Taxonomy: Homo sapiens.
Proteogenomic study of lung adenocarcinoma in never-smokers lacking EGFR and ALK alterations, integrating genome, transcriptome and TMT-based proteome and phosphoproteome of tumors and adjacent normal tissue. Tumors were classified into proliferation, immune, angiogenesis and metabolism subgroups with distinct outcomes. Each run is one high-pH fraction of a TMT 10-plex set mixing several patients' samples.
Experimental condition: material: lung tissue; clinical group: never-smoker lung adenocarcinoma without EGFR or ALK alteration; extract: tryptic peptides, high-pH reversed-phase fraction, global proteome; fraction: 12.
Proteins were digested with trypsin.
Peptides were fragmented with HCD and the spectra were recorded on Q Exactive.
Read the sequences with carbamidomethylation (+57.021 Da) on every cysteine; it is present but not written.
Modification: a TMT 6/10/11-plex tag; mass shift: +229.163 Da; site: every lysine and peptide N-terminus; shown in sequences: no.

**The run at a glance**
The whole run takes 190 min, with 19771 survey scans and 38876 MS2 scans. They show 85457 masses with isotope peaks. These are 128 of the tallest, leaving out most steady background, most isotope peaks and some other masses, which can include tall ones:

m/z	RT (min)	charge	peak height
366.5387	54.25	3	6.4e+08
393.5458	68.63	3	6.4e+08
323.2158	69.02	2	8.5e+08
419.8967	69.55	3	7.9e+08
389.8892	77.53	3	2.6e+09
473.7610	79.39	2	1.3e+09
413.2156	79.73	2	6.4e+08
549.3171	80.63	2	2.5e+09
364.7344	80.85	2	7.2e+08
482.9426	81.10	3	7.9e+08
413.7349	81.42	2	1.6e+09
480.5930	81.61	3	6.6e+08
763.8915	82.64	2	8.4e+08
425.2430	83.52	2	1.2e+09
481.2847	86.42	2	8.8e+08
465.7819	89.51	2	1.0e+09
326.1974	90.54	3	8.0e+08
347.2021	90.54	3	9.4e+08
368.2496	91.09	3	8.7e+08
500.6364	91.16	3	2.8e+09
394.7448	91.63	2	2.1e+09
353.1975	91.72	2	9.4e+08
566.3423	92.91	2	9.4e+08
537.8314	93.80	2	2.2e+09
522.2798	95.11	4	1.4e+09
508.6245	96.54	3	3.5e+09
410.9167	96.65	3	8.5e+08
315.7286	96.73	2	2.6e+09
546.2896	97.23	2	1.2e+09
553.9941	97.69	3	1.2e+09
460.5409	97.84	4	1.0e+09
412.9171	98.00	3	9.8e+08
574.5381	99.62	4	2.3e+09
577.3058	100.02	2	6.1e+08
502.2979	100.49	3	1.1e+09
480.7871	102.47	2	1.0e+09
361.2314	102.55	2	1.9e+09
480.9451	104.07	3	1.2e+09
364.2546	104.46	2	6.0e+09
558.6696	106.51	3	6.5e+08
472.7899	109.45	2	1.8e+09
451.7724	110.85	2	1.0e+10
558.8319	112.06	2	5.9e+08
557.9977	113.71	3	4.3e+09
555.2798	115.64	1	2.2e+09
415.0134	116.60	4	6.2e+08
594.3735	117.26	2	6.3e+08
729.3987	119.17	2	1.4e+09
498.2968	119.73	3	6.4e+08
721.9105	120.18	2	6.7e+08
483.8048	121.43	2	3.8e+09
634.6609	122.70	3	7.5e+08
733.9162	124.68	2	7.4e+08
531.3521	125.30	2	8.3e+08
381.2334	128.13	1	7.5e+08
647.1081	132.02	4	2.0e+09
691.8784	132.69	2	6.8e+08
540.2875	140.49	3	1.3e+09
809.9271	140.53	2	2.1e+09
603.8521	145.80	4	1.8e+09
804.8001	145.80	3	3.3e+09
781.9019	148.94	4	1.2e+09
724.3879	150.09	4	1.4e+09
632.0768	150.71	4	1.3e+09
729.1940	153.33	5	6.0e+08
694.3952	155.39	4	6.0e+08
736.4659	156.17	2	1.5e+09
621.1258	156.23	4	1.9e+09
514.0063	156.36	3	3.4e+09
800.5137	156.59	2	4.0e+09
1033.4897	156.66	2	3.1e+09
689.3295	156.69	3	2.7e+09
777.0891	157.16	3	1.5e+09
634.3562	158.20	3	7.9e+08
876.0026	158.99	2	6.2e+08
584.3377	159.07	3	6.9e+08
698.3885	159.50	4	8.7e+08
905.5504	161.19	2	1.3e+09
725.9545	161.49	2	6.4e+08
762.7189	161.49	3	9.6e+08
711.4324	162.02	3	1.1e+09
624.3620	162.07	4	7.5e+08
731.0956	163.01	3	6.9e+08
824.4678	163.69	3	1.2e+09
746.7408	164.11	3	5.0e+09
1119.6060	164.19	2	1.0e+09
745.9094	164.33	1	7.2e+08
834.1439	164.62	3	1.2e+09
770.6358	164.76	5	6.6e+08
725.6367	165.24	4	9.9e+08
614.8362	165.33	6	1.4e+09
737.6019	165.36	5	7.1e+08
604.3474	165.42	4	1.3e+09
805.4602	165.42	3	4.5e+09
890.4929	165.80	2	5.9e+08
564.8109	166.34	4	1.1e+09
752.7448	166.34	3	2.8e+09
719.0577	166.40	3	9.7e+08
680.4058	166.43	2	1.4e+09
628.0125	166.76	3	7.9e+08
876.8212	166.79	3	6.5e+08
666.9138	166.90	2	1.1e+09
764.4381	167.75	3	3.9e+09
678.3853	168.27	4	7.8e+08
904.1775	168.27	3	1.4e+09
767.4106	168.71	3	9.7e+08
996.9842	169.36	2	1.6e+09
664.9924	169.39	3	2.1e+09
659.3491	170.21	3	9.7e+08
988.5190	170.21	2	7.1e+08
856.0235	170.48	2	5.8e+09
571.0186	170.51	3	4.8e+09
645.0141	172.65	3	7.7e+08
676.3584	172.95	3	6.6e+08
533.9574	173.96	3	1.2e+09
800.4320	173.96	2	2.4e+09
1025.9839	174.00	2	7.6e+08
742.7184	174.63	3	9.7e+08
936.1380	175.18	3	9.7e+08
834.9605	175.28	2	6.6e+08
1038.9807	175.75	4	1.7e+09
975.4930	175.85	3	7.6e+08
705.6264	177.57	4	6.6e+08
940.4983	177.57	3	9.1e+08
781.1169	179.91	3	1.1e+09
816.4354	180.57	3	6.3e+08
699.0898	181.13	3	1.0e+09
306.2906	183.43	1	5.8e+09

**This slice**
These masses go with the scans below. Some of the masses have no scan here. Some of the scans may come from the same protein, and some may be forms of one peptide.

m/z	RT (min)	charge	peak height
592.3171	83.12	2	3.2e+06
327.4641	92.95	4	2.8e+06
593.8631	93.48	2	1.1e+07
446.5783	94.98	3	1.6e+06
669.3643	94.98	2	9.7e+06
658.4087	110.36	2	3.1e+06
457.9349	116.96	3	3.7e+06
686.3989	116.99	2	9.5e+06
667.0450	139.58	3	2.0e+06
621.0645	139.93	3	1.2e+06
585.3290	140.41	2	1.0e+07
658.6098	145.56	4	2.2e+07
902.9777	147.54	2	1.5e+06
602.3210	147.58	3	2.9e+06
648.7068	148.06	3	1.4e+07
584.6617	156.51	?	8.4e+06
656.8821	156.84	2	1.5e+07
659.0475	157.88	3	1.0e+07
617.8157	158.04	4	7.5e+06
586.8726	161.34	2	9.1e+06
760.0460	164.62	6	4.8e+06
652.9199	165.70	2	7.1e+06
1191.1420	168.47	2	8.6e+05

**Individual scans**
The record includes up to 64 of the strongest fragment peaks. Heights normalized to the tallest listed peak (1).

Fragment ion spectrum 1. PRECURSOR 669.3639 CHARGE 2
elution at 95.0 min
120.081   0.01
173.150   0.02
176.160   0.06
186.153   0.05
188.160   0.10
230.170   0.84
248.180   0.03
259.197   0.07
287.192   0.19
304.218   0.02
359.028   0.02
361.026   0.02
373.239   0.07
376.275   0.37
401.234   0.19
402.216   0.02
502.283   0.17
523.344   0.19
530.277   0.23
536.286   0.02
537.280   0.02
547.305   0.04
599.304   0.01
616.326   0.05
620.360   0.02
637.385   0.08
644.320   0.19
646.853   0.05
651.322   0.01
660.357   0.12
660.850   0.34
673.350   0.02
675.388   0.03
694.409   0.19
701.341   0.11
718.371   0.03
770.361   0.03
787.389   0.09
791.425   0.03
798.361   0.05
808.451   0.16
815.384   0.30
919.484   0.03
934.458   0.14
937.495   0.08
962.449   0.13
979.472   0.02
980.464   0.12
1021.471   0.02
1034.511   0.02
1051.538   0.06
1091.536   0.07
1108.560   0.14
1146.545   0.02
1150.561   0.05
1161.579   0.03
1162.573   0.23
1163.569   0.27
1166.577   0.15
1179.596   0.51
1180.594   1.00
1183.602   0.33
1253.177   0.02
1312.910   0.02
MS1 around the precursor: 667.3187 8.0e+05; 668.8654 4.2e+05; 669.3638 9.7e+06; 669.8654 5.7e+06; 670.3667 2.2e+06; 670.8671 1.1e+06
Ions assigned:
y1 376.275
y2 523.344
y3 637.385
y4 694.409
y5 808.451
y6 937.495
y7 1051.538
b1 287.192
b2 401.234
b3 530.277
b4 644.320
b5 701.341
b6 815.384
b7 962.449
y3-NH3 620.360
y5-NH3 791.425
y6-H2O 919.484
y7-NH3 1034.511
b6-NH3 798.361
a1 259.197
a2 373.239
a3 502.283
a4 616.326
a5 673.350
a6 787.389
a7 934.458
parent-H2O++ 660.357
parent-NH3++ 660.850
imm F 120.081
cleaved tag 230.170
ID: GNENGNFK - 99%
Source protein: Desmocollin-2 (DSC2, Q02487)

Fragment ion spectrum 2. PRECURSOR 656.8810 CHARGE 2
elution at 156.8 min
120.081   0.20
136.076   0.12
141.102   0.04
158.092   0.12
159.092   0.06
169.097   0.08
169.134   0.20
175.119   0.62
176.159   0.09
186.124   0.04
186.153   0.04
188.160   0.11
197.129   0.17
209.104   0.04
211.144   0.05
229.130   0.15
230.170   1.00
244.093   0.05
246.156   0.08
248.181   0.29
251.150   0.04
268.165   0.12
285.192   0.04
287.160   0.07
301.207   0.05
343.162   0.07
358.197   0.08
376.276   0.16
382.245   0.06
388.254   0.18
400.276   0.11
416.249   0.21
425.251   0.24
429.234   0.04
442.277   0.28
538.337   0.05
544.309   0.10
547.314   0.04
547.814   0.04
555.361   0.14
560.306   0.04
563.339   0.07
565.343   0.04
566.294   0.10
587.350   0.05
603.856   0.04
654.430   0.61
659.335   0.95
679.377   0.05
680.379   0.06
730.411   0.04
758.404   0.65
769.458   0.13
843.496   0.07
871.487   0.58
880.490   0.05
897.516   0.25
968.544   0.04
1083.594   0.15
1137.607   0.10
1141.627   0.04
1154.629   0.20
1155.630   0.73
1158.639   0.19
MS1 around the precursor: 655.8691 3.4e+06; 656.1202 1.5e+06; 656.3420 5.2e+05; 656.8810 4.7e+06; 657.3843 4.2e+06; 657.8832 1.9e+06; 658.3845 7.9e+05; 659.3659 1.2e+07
Ions assigned:
y1 175.119
y2 246.156
y4 442.277
y5 555.361
y6 654.430
y7 769.458
y8 897.516
b1 416.249
b2 544.309
b3 659.335
b4 758.404
b5 871.487
b6 968.544
y1-NH3 158.092
y2-NH3 229.130
y4-NH3 425.251
y5-NH3 538.337
y8-NH3 880.490
a1 388.254
a4 730.411
a5 843.496
int. PV-CO 169.134
int. PV 197.129
int. LP 211.144
int. QD 244.093
int. PVA 268.165
int. QDV 343.162
imm W 159.092
cleaved tag 230.170
ID: WQDVLPVAR - 99%
Source protein: Tetratricopeptide repeat protein 38 (TTC38, Q5R3I4)

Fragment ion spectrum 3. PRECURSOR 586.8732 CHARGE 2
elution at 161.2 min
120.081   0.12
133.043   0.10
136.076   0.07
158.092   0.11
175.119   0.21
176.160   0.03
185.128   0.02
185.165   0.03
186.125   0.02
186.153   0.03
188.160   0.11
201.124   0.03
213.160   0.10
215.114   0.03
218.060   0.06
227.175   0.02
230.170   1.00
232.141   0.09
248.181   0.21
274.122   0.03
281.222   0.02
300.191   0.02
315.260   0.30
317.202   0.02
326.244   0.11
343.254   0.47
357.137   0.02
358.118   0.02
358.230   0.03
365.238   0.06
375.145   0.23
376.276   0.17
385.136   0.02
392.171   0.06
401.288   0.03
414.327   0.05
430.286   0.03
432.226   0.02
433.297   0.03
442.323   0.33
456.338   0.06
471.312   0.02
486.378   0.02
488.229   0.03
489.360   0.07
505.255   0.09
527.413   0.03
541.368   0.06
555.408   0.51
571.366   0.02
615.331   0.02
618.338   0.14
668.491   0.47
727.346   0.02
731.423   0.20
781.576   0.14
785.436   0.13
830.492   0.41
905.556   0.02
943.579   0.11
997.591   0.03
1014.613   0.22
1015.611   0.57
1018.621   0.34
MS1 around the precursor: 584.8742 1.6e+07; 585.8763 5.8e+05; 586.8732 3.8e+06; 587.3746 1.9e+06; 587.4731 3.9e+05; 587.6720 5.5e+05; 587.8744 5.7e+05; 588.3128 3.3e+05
Ions assigned:
y1 175.119
y2 232.141
y3 392.171
y4 505.255
y5 618.338
y6 731.423
y7 830.492
b1 343.254
b2 442.323
b3 555.408
b4 668.491
b5 781.576
y1-NH3 158.092
y2-NH3 215.114
y3-NH3 375.145
y4-NH3 488.229
a1 315.260
a2 414.327
a3 527.413
int. VI-CO 185.165
int. VI 213.160
int. CG 218.060
int. IL 227.175
int. LC 274.122
int. VIL 326.244
imm C(cam) 133.043
cleaved tag 230.170
ID: IVILLCGR - 99%
Source protein: Serine/threonine-protein kinase MRCK beta (CDC42BPB, Q9Y5S2)

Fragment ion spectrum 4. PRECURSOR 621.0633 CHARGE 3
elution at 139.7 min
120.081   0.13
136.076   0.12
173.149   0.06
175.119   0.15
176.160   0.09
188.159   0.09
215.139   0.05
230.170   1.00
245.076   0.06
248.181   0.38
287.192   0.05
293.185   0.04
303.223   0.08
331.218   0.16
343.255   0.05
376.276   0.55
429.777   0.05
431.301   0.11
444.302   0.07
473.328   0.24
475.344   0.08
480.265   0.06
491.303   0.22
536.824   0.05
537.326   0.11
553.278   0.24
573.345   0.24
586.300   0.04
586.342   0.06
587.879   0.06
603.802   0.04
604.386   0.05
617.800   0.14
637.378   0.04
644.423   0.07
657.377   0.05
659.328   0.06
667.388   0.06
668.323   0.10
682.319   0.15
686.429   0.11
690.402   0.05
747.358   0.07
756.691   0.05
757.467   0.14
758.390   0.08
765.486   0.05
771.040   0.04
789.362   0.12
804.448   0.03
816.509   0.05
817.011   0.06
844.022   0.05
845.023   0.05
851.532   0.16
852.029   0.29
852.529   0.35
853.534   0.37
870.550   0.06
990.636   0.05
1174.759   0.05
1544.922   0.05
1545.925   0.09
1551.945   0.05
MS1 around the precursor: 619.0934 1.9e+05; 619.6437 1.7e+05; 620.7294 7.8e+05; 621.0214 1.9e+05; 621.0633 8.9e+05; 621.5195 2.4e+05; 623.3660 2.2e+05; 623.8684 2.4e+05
Ions assigned:
y1 376.276
y3++ 431.301
y4 990.636
y6 1174.759
y6++ 587.879
y7++ 644.423
y9++ 765.486
b1 331.218
b2 444.302
b3 573.345
b4 686.429
b5 757.467
b6 870.550
a1 303.223
cleaved tag 230.170
ID: TLEIALEQKK with an M+1 precursor - 99%
Source protein: ELKS/Rab6-interacting/CAST family member 1 (ERC1, Q8IUD2)

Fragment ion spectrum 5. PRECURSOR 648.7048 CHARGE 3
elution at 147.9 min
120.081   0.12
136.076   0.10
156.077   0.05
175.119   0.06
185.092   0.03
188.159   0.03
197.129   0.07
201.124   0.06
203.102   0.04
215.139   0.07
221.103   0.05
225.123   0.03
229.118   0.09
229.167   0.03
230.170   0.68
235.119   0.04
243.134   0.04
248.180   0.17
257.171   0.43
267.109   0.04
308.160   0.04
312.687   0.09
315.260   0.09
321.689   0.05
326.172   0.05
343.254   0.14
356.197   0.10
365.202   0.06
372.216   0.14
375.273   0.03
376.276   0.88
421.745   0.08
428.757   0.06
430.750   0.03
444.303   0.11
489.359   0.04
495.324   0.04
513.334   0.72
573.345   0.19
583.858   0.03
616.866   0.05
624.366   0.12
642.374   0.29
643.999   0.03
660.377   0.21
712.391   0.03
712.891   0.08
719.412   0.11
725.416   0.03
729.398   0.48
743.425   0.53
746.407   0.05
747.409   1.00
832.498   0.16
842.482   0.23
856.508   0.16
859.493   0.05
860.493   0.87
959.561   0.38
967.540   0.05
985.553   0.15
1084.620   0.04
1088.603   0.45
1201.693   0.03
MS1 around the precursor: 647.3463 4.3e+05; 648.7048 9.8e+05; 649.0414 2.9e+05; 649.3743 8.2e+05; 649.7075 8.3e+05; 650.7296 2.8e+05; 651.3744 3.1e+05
Ions assigned:
y1 376.276
y2 513.334
y2++ 257.171
y3 642.374
y3++ 321.689
y4 743.425
y4++ 372.216
y5 856.508
y5++ 428.757
y6 985.553
y7 1084.620
b1 343.254
b2 444.303
b3 573.345
b4 660.377
b5 747.409
b6 860.493
b7 959.561
b8 1088.603
b9 1201.693
y2-H2O 495.324
y3-H2O 624.366
y3-H2O++ 312.687
y4-H2O 725.416
y6-H2O 967.540
b5-H2O 729.398
b6-H2O 842.482
a1 315.260
a5 719.412
a6 832.498
int. IT-H2O 197.129
int. SL 201.124
int. IT 215.139
int. EI-H2O 225.123
int. VE 229.118
int. EI 243.134
int. EH 267.109
cleaved tag 230.170
ID: ITESSLVEITEHK - 99%
Source protein: Protein SCAF11 (SCAF11, Q99590)

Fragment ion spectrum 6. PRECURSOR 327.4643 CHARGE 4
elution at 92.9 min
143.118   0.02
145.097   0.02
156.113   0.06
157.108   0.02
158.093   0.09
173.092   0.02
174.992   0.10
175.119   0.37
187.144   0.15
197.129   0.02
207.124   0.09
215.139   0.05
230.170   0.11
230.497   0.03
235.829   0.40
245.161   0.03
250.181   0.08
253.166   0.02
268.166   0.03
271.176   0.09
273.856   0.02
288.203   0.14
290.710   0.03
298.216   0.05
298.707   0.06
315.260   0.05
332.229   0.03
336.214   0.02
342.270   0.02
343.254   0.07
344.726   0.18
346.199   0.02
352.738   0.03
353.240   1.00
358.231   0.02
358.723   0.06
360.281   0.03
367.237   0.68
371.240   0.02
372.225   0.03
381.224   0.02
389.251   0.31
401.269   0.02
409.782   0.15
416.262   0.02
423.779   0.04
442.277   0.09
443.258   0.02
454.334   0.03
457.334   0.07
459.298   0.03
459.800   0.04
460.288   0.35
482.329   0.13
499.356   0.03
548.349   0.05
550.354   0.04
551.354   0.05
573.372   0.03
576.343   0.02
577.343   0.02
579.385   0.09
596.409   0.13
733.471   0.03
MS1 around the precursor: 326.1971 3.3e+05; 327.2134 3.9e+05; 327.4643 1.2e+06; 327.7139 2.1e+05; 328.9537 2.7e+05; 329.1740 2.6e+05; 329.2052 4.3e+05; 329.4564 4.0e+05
Ions assigned:
y1 175.119
y2 288.203
y3 389.251
y4 460.288
y5 573.372
b1 343.254
b2 499.356
b2++ 250.181
b3 596.409
b3++ 298.707
b4 733.471
b4++ 367.237
b4+++ 245.161
b5++ 423.779
b6++ 459.298
y1-H2O 157.108
y1-NH3 158.093
y2-NH3 271.176
y3-H2O 371.240
y3-NH3 372.225
y4-H2O 442.277
y4-NH3 443.258
b2-NH3 482.329
b3-NH3 579.385
b4-H2O++ 358.231
b4-NH3++ 358.723
a1 315.260
int. AT-CO 145.097
int. AT 173.092
int. TL-CO 187.144
int. TL-H2O 197.129
int. TL 215.139
cleaved tag 230.170
b6++ isotope 459.800
ID: IRPHIATLR with an M+1 precursor - 99%
Source protein: Pumilio homolog 1 (PUM1, Q14671)

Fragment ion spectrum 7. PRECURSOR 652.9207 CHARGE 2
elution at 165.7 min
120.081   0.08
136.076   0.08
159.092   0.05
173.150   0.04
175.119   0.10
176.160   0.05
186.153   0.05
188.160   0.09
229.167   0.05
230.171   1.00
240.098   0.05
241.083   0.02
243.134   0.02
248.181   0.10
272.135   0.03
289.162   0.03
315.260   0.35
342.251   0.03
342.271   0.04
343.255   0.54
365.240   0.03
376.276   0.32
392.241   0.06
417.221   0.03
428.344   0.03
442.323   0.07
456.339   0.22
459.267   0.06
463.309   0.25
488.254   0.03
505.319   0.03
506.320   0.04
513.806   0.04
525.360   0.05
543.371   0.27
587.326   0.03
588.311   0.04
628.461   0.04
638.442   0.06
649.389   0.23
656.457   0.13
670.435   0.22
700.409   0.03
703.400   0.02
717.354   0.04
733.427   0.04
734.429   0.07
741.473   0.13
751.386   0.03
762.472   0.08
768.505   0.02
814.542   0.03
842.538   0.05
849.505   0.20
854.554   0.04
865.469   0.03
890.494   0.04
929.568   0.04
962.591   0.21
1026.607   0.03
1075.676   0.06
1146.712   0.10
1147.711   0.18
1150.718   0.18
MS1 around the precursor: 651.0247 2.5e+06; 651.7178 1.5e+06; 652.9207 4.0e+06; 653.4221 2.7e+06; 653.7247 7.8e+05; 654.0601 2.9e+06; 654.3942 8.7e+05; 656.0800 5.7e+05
Ions assigned:
y1 376.276
y2 463.309
y3 649.389
y4 762.472
y5 849.505
y6 962.591
b1 343.255
b2 456.339
b3 543.371
b4 656.457
b5 842.538
b6 929.568
b3-H2O 525.360
b4-H2O 638.442
a1 315.260
a2 428.344
a4 628.461
a5 814.542
imm W 159.092
cleaved tag 230.171
ID: IISLWSK - 99%
Source protein: GRAM domain-containing protein 2B (GRAMD2B, Q96HH9)

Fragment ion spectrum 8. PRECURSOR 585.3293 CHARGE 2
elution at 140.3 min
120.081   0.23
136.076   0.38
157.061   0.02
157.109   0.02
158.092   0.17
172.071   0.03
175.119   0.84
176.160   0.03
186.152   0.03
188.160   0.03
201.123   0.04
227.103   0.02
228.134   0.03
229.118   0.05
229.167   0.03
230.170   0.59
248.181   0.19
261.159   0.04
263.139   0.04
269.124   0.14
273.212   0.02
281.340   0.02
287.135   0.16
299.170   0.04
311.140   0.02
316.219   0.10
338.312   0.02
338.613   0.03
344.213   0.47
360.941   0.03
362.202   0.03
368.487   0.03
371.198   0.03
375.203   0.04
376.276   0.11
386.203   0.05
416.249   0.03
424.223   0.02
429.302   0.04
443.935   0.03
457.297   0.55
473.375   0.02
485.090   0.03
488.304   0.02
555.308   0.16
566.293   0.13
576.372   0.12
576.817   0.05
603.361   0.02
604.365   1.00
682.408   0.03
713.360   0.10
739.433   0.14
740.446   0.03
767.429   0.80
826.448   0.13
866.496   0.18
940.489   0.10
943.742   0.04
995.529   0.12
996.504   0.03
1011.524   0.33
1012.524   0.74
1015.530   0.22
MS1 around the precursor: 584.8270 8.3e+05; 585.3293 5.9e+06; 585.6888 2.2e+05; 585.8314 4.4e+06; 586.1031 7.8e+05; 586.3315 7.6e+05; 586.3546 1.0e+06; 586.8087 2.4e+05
Ions assigned:
y1 175.119
y4 566.293
y5 713.360
y6 826.448
b1 344.213
b2 457.297
b3 604.365
b4 767.429
b5 866.496
y1-H2O 157.109
y1-NH3 158.092
y2-NH3 287.135
y3-NH3 386.203
a1 316.219
a2 429.302
a3 576.372
a4 739.433
parent-NH3++ 576.817
int. VE-CO 201.123
int. VE 229.118
int. LF 261.159
int. YV 263.139
int. FY 311.140
int. LFY 424.223
imm F 120.081
imm Y 136.076
cleaved tag 230.170
ID: NLFYVER - 99%
Source protein: Desmocollin-2 (DSC2, Q02487)

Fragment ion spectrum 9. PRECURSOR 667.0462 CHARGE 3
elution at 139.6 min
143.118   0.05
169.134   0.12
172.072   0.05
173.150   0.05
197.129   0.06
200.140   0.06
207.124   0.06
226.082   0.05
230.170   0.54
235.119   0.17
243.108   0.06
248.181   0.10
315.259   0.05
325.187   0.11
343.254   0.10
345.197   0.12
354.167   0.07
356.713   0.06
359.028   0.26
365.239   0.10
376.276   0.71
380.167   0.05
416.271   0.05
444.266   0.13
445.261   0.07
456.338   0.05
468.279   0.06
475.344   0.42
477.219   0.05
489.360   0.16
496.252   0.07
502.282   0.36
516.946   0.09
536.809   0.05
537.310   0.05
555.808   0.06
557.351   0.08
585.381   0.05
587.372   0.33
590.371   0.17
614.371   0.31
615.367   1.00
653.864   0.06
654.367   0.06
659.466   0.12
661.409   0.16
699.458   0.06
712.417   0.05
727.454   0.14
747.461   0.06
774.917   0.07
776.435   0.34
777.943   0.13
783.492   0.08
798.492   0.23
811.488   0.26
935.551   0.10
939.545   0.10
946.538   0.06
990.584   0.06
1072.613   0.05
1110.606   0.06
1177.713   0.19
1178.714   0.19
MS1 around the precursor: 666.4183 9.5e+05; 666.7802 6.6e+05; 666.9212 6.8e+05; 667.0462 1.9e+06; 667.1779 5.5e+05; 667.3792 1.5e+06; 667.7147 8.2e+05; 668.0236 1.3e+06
Ions assigned:
y1 376.276
y2 475.344
y3 590.371
y4 661.409
y5 776.435
y7 946.538
y13++ 777.943
b2 445.261
b3 502.282
b4 615.367
b5 712.417
b6 811.488
b7 939.545
b9 1110.606
a4 587.372
a6 783.492
int. PV-CO 169.134
int. NG 172.072
int. PV 197.129
int. QN 243.108
int. PVQ 325.187
int. PVQNG 496.252
cleaved tag 230.170
ID: TNGLPVQNGIDADVK - 99%
Source protein: Pumilio homolog 1 (PUM1, Q14671)

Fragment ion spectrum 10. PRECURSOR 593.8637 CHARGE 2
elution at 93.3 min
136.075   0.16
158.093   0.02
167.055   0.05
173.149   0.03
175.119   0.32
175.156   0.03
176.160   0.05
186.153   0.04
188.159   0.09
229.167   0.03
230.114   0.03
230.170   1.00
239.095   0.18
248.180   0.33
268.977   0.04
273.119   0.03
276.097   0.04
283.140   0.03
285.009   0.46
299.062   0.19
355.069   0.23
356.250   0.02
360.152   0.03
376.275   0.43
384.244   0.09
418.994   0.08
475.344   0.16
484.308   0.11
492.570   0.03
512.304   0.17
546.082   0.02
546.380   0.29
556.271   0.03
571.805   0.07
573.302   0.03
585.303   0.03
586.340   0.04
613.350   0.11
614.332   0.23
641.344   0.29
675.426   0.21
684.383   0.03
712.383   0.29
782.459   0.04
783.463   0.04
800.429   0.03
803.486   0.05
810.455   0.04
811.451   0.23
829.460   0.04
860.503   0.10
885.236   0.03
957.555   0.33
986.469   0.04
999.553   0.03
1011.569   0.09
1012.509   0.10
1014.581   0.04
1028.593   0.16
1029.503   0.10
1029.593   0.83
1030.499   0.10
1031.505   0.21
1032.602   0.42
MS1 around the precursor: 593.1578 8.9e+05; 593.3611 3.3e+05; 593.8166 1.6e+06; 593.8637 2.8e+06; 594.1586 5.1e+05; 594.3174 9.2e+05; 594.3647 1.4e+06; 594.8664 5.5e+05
Ions assigned:
y1 376.275
y2 475.344
y3 546.380
y4 675.426
y5 803.486
y6 860.503
b2 384.244
b3 512.304
b4 641.344
b5 712.383
b6 811.451
a2 356.250
a3 484.308
a4 613.350
a5 684.383
cleaved tag 230.170
ID: PGQEAVK - 99%
Source protein: Thioredoxin domain-containing protein 5 (TXNDC5, Q8NBS9)

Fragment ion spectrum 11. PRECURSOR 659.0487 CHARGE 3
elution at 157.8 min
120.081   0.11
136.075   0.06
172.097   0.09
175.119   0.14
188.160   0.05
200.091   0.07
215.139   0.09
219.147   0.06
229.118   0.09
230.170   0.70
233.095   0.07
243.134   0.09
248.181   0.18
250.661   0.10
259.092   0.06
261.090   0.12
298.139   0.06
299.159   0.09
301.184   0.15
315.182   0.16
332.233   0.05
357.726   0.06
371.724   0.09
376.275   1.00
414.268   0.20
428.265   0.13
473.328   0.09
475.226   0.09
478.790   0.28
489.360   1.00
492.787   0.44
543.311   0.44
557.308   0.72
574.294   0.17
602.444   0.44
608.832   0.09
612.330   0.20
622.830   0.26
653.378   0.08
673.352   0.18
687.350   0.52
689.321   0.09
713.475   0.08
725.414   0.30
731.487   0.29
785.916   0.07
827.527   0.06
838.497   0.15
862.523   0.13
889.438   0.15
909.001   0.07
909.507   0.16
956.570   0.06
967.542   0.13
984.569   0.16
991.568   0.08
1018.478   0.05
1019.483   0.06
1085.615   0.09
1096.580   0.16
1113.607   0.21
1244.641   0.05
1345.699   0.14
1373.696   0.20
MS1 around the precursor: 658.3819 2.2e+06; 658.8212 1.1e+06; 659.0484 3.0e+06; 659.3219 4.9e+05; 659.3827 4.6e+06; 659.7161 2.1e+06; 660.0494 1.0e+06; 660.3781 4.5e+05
Ions assigned:
y1 376.275
y2 489.360
y3 602.444
y4 731.487
y5 862.523
y6 991.568
b2++ 250.661
b3++ 315.182
b4++ 371.724
b5++ 428.265
b6 984.569
b6++ 492.787
b7 1113.607
b7++ 557.308
b8 1244.641
b8++ 622.830
b9 1373.696
b9++ 687.350
y4-H2O 713.475
y8-NH3++ 608.832
b3-NH3 612.330
b4-NH3 725.414
b5-NH3 838.497
b6-NH3 967.542
b7-NH3 1096.580
a6 956.570
a7 1085.615
a9 1345.699
parent-NH3+++ 653.378
int. EL-CO 215.139
int. EM-CO 233.095
int. EL 243.134
int. EE 259.092
int. EM 261.090
cleaved tag 230.170
ID: NRELLEEMEILK - 99%
Source protein: Serine/threonine-protein kinase MRCK beta (CDC42BPB, Q9Y5S2)

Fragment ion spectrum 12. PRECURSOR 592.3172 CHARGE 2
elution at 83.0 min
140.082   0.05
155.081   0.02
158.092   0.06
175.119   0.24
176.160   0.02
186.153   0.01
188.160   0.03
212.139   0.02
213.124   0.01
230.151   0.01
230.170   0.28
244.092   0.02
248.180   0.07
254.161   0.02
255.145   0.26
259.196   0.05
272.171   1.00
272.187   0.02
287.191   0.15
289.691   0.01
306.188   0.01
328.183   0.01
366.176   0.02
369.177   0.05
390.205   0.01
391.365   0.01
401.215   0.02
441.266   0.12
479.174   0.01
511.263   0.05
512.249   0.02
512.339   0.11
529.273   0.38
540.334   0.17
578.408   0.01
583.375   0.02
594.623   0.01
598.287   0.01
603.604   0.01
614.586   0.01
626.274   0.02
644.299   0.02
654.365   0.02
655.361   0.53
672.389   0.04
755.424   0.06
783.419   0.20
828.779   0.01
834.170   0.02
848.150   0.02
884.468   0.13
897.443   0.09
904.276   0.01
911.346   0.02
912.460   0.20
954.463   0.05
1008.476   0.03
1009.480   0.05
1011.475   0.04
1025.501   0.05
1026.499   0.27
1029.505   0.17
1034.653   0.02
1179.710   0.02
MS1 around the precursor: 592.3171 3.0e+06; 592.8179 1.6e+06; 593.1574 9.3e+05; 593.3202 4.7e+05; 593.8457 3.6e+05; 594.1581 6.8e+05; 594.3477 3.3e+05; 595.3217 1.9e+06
Ions assigned:
y1 175.119
y2 272.171
y3 401.215
y4 529.273
y5 644.299
y8 897.443
b1 287.191
b3 441.266
b4 540.334
b5 655.361
b6 783.419
b7 912.460
y1-NH3 158.092
y2-H2O 254.161
y2-NH3 255.145
y4-H2O 511.263
y4-NH3 512.249
a1 259.196
a4 512.339
a6 755.424
a7 884.468
int. PG 155.081
int. DQ 244.092
int. PGVD 369.177
int. PGVDQE 626.274
cleaved tag 230.170
ID: GPGVDQEPR - 99%
Source protein: Desmocollin-2 (DSC2, Q02487)

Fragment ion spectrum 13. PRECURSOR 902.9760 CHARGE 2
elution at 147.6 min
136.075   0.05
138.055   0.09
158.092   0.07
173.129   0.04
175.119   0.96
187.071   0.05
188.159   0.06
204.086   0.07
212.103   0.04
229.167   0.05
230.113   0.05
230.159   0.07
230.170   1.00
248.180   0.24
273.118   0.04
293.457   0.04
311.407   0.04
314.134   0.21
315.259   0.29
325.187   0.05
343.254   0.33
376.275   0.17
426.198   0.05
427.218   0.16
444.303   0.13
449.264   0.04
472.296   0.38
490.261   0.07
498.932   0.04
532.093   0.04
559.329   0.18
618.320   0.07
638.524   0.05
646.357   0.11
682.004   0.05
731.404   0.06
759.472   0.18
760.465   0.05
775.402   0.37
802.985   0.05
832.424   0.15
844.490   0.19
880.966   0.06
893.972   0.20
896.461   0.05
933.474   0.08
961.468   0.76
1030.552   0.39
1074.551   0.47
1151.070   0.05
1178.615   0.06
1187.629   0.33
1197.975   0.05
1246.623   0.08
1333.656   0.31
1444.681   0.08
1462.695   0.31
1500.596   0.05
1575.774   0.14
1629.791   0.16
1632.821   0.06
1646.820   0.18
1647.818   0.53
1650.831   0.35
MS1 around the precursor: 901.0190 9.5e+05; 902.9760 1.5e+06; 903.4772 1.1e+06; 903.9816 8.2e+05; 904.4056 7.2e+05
Ions assigned:
y1 175.119
y4 490.261
y5 618.320
y6 731.404
y7 844.490
y9 1030.552
y11 1246.623
y12 1333.656
y13 1462.695
b1 343.254
b2 472.296
b3 559.329
b4 646.357
b5 775.402
b6 832.424
b7 961.468
b8 1074.551
b9 1187.629
y1-NH3 158.092
y2-NH3 273.118
y13-H2O 1444.681
a1 315.259
a2 444.303
a7 933.474
parent-H2O++ 893.972
int. EG 187.071
int. QT-H2O 212.103
int. QT 230.113
cleaved tag 230.170
ID: LESSEGEIIQTVDR - 99%
Source protein: Protein SCAF11 (SCAF11, Q99590)

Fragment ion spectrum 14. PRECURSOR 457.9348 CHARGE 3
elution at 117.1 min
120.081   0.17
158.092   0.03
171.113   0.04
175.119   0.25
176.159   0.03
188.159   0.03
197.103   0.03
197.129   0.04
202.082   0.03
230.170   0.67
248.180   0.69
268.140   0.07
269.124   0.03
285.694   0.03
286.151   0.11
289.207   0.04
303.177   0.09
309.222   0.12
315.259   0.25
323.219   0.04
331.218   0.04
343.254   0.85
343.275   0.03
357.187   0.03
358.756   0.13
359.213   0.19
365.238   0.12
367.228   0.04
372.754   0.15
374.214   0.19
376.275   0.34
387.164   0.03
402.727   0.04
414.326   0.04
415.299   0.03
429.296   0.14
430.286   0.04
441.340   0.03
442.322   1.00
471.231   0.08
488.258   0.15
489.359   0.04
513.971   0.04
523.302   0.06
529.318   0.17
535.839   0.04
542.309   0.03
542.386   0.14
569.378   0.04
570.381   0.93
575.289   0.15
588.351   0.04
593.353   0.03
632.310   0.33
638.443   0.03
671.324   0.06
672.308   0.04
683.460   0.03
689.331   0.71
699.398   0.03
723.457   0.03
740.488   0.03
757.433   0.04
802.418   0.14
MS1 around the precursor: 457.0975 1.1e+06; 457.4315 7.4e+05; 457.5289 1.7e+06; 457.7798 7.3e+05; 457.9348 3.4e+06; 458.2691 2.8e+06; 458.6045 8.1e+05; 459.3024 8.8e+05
Ions assigned:
y1 175.119
y2 303.177
y3 374.214
y4 488.258
y5 575.289
y6 632.310
y7 689.331
y8 802.418
b1 343.254
b2 442.322
b3 570.381
b4 683.460
b5 740.488
y1-NH3 158.092
y2-NH3 286.151
y3-NH3 357.187
y4-NH3 471.231
y7-H2O 671.324
y7-NH3 672.308
b5-NH3 723.457
a1 315.259
a2 414.326
a3 542.386
int. LG 171.113
int. SN 202.082
cleaved tag 230.170
ID: IVQLGGSNAQR - 99%
Source protein: Tetratricopeptide repeat protein 38 (TTC38, Q5R3I4)

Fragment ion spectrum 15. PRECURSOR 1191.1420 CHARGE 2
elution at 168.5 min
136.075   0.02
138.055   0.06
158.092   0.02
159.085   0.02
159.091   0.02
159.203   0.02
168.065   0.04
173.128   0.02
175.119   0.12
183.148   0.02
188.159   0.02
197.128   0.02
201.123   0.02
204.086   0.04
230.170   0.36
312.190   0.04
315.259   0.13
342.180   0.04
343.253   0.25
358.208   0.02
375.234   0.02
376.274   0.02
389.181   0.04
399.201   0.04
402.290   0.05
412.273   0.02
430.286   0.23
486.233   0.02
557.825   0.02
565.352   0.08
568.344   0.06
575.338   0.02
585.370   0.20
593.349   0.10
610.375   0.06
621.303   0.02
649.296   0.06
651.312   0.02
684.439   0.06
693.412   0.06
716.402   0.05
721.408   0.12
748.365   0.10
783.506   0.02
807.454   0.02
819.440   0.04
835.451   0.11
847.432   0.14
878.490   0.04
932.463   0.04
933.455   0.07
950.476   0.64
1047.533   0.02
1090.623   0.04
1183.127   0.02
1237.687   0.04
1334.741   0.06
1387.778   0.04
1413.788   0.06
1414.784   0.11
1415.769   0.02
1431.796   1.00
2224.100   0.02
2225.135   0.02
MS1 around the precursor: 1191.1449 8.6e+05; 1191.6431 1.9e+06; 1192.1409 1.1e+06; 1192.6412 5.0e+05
Ions assigned:
y1 175.119
y3 375.234
y5 585.370
y6 684.439
y7 783.506
y10 1090.623
y11 1237.687
y12 1334.741
y13 1431.796
y13++ 716.402
b1 343.253
b2 430.286
b3 593.349
b4 721.408
b5 835.451
b6 950.476
b7 1047.533
y1-NH3 158.092
y3-NH3 358.208
y5-NH3 568.344
y13-H2O 1413.788
b2-H2O 412.273
b3-H2O 575.338
b6-H2O 932.463
b6-NH3 933.455
a1 315.259
a2 402.290
a3 565.352
a4 693.412
a5 807.454
int. TV-CO 173.128
int. VP 197.128
int. TV 201.123
int. PIT 312.190
int. PPF 342.180
int. PFGS 389.181
int. PPFG 399.201
int. PPFGS 486.233
int. PPFGSY 649.296
int. PFGSYV 651.312
imm Y 136.075
cleaved tag 230.170
ID: LSYQNDPPFGSYVVPITVR - 99%
Source protein: Desmocollin-2 (DSC2, Q02487)

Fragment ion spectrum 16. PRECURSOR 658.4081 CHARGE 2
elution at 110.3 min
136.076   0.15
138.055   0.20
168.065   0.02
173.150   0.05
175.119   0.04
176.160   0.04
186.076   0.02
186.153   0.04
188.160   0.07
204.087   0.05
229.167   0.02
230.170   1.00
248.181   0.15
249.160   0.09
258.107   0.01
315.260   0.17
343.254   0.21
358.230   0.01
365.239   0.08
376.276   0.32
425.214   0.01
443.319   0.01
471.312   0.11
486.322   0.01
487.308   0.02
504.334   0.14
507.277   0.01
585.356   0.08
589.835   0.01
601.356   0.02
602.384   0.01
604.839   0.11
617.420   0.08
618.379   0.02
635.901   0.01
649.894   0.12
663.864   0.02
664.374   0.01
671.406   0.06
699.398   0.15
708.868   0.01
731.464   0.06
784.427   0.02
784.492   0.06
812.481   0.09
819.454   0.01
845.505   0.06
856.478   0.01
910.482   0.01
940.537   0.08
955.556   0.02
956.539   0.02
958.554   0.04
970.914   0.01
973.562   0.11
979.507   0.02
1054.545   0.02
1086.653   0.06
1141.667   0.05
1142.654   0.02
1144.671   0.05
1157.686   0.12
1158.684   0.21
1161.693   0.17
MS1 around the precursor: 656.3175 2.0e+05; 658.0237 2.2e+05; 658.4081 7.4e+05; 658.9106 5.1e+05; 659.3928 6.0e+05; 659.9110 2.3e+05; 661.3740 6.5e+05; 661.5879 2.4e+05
Ions assigned:
y1 376.276
y2 504.334
y3 617.420
y4 731.464
y5 845.505
y6 973.562
b1 343.254
b2 471.312
b3 585.356
b4 699.398
b5 812.481
b6 940.537
y2-H2O 486.322
y2-NH3 487.308
y6-NH3 956.539
a1 315.260
a2 443.319
a4 671.406
a5 784.492
parent-NH3++ 649.894
cleaved tag 230.170
ID: IQNNLQK - 99%
Source protein: GRAM domain-containing protein 2B (GRAMD2B, Q96HH9)

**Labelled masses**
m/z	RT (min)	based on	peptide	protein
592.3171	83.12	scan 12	GPGVDQEPR	DSC2
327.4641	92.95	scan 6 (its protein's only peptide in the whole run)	IRPHIATLR with an M+1 precursor	PUM1 (rests on one peptide)
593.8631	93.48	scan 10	PGQEAVK	TXNDC5
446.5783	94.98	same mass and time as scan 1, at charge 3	GNENGNFK	DSC2
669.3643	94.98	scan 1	GNENGNFK	DSC2
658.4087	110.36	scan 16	IQNNLQK	GRAMD2B
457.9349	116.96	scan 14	IVQLGGSNAQR	TTC38
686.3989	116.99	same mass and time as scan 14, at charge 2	IVQLGGSNAQR	TTC38
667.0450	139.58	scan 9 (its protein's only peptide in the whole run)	TNGLPVQNGIDADVK	PUM1 (rests on one peptide)
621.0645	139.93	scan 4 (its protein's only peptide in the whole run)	TLEIALEQKK with an M+1 precursor	ERC1 (rests on one peptide)
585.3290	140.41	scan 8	NLFYVER	DSC2
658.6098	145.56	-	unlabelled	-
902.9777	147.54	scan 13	LESSEGEIIQTVDR	SCAF11
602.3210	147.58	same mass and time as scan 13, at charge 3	LESSEGEIIQTVDR	SCAF11
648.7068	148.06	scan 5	ITESSLVEITEHK	SCAF11
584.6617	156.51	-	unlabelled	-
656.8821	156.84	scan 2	WQDVLPVAR	TTC38
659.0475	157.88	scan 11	NRELLEEMEILK	CDC42BPB
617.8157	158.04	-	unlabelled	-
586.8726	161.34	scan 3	IVILLCGR	CDC42BPB
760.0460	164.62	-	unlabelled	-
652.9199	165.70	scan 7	IISLWSK	GRAMD2B
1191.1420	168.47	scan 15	LSYQNDPPFGSYVVPITVR	DSC2

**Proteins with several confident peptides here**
- Scans 1, 8, 12 and 15: 4 peptides of Desmocollin-2 (DSC2, Q02487). These scans cover residues 175-190, 398-405 and 635-653 of its 901 residues.
- Scans 2 and 14: 2 peptides of Tetratricopeptide repeat protein 38 (TTC38, Q5R3I4). These scans cover residues 313-321 and 405-415 of its 469 residues.
- Scans 3 and 11: 2 peptides of Serine/threonine-protein kinase MRCK beta (CDC42BPB, Q9Y5S2). These scans cover residues 918-929 and 1292-1299 of its 1711 residues.
- Scans 5 and 13: 2 peptides of Protein SCAF11 (SCAF11, Q99590). These scans cover residues 584-596 and 611-624 of its 1463 residues.
- Scans 6 and 9: 2 peptides of Pumilio homolog 1 (PUM1, Q14671). These scans cover residues 279-293 and 1144-1152 of its 1186 residues.
- Scans 7 and 16: 2 peptides of GRAM domain-containing protein 2B (GRAMD2B, Q96HH9). These scans cover residues 64-70 and 420-426 of its 432 residues.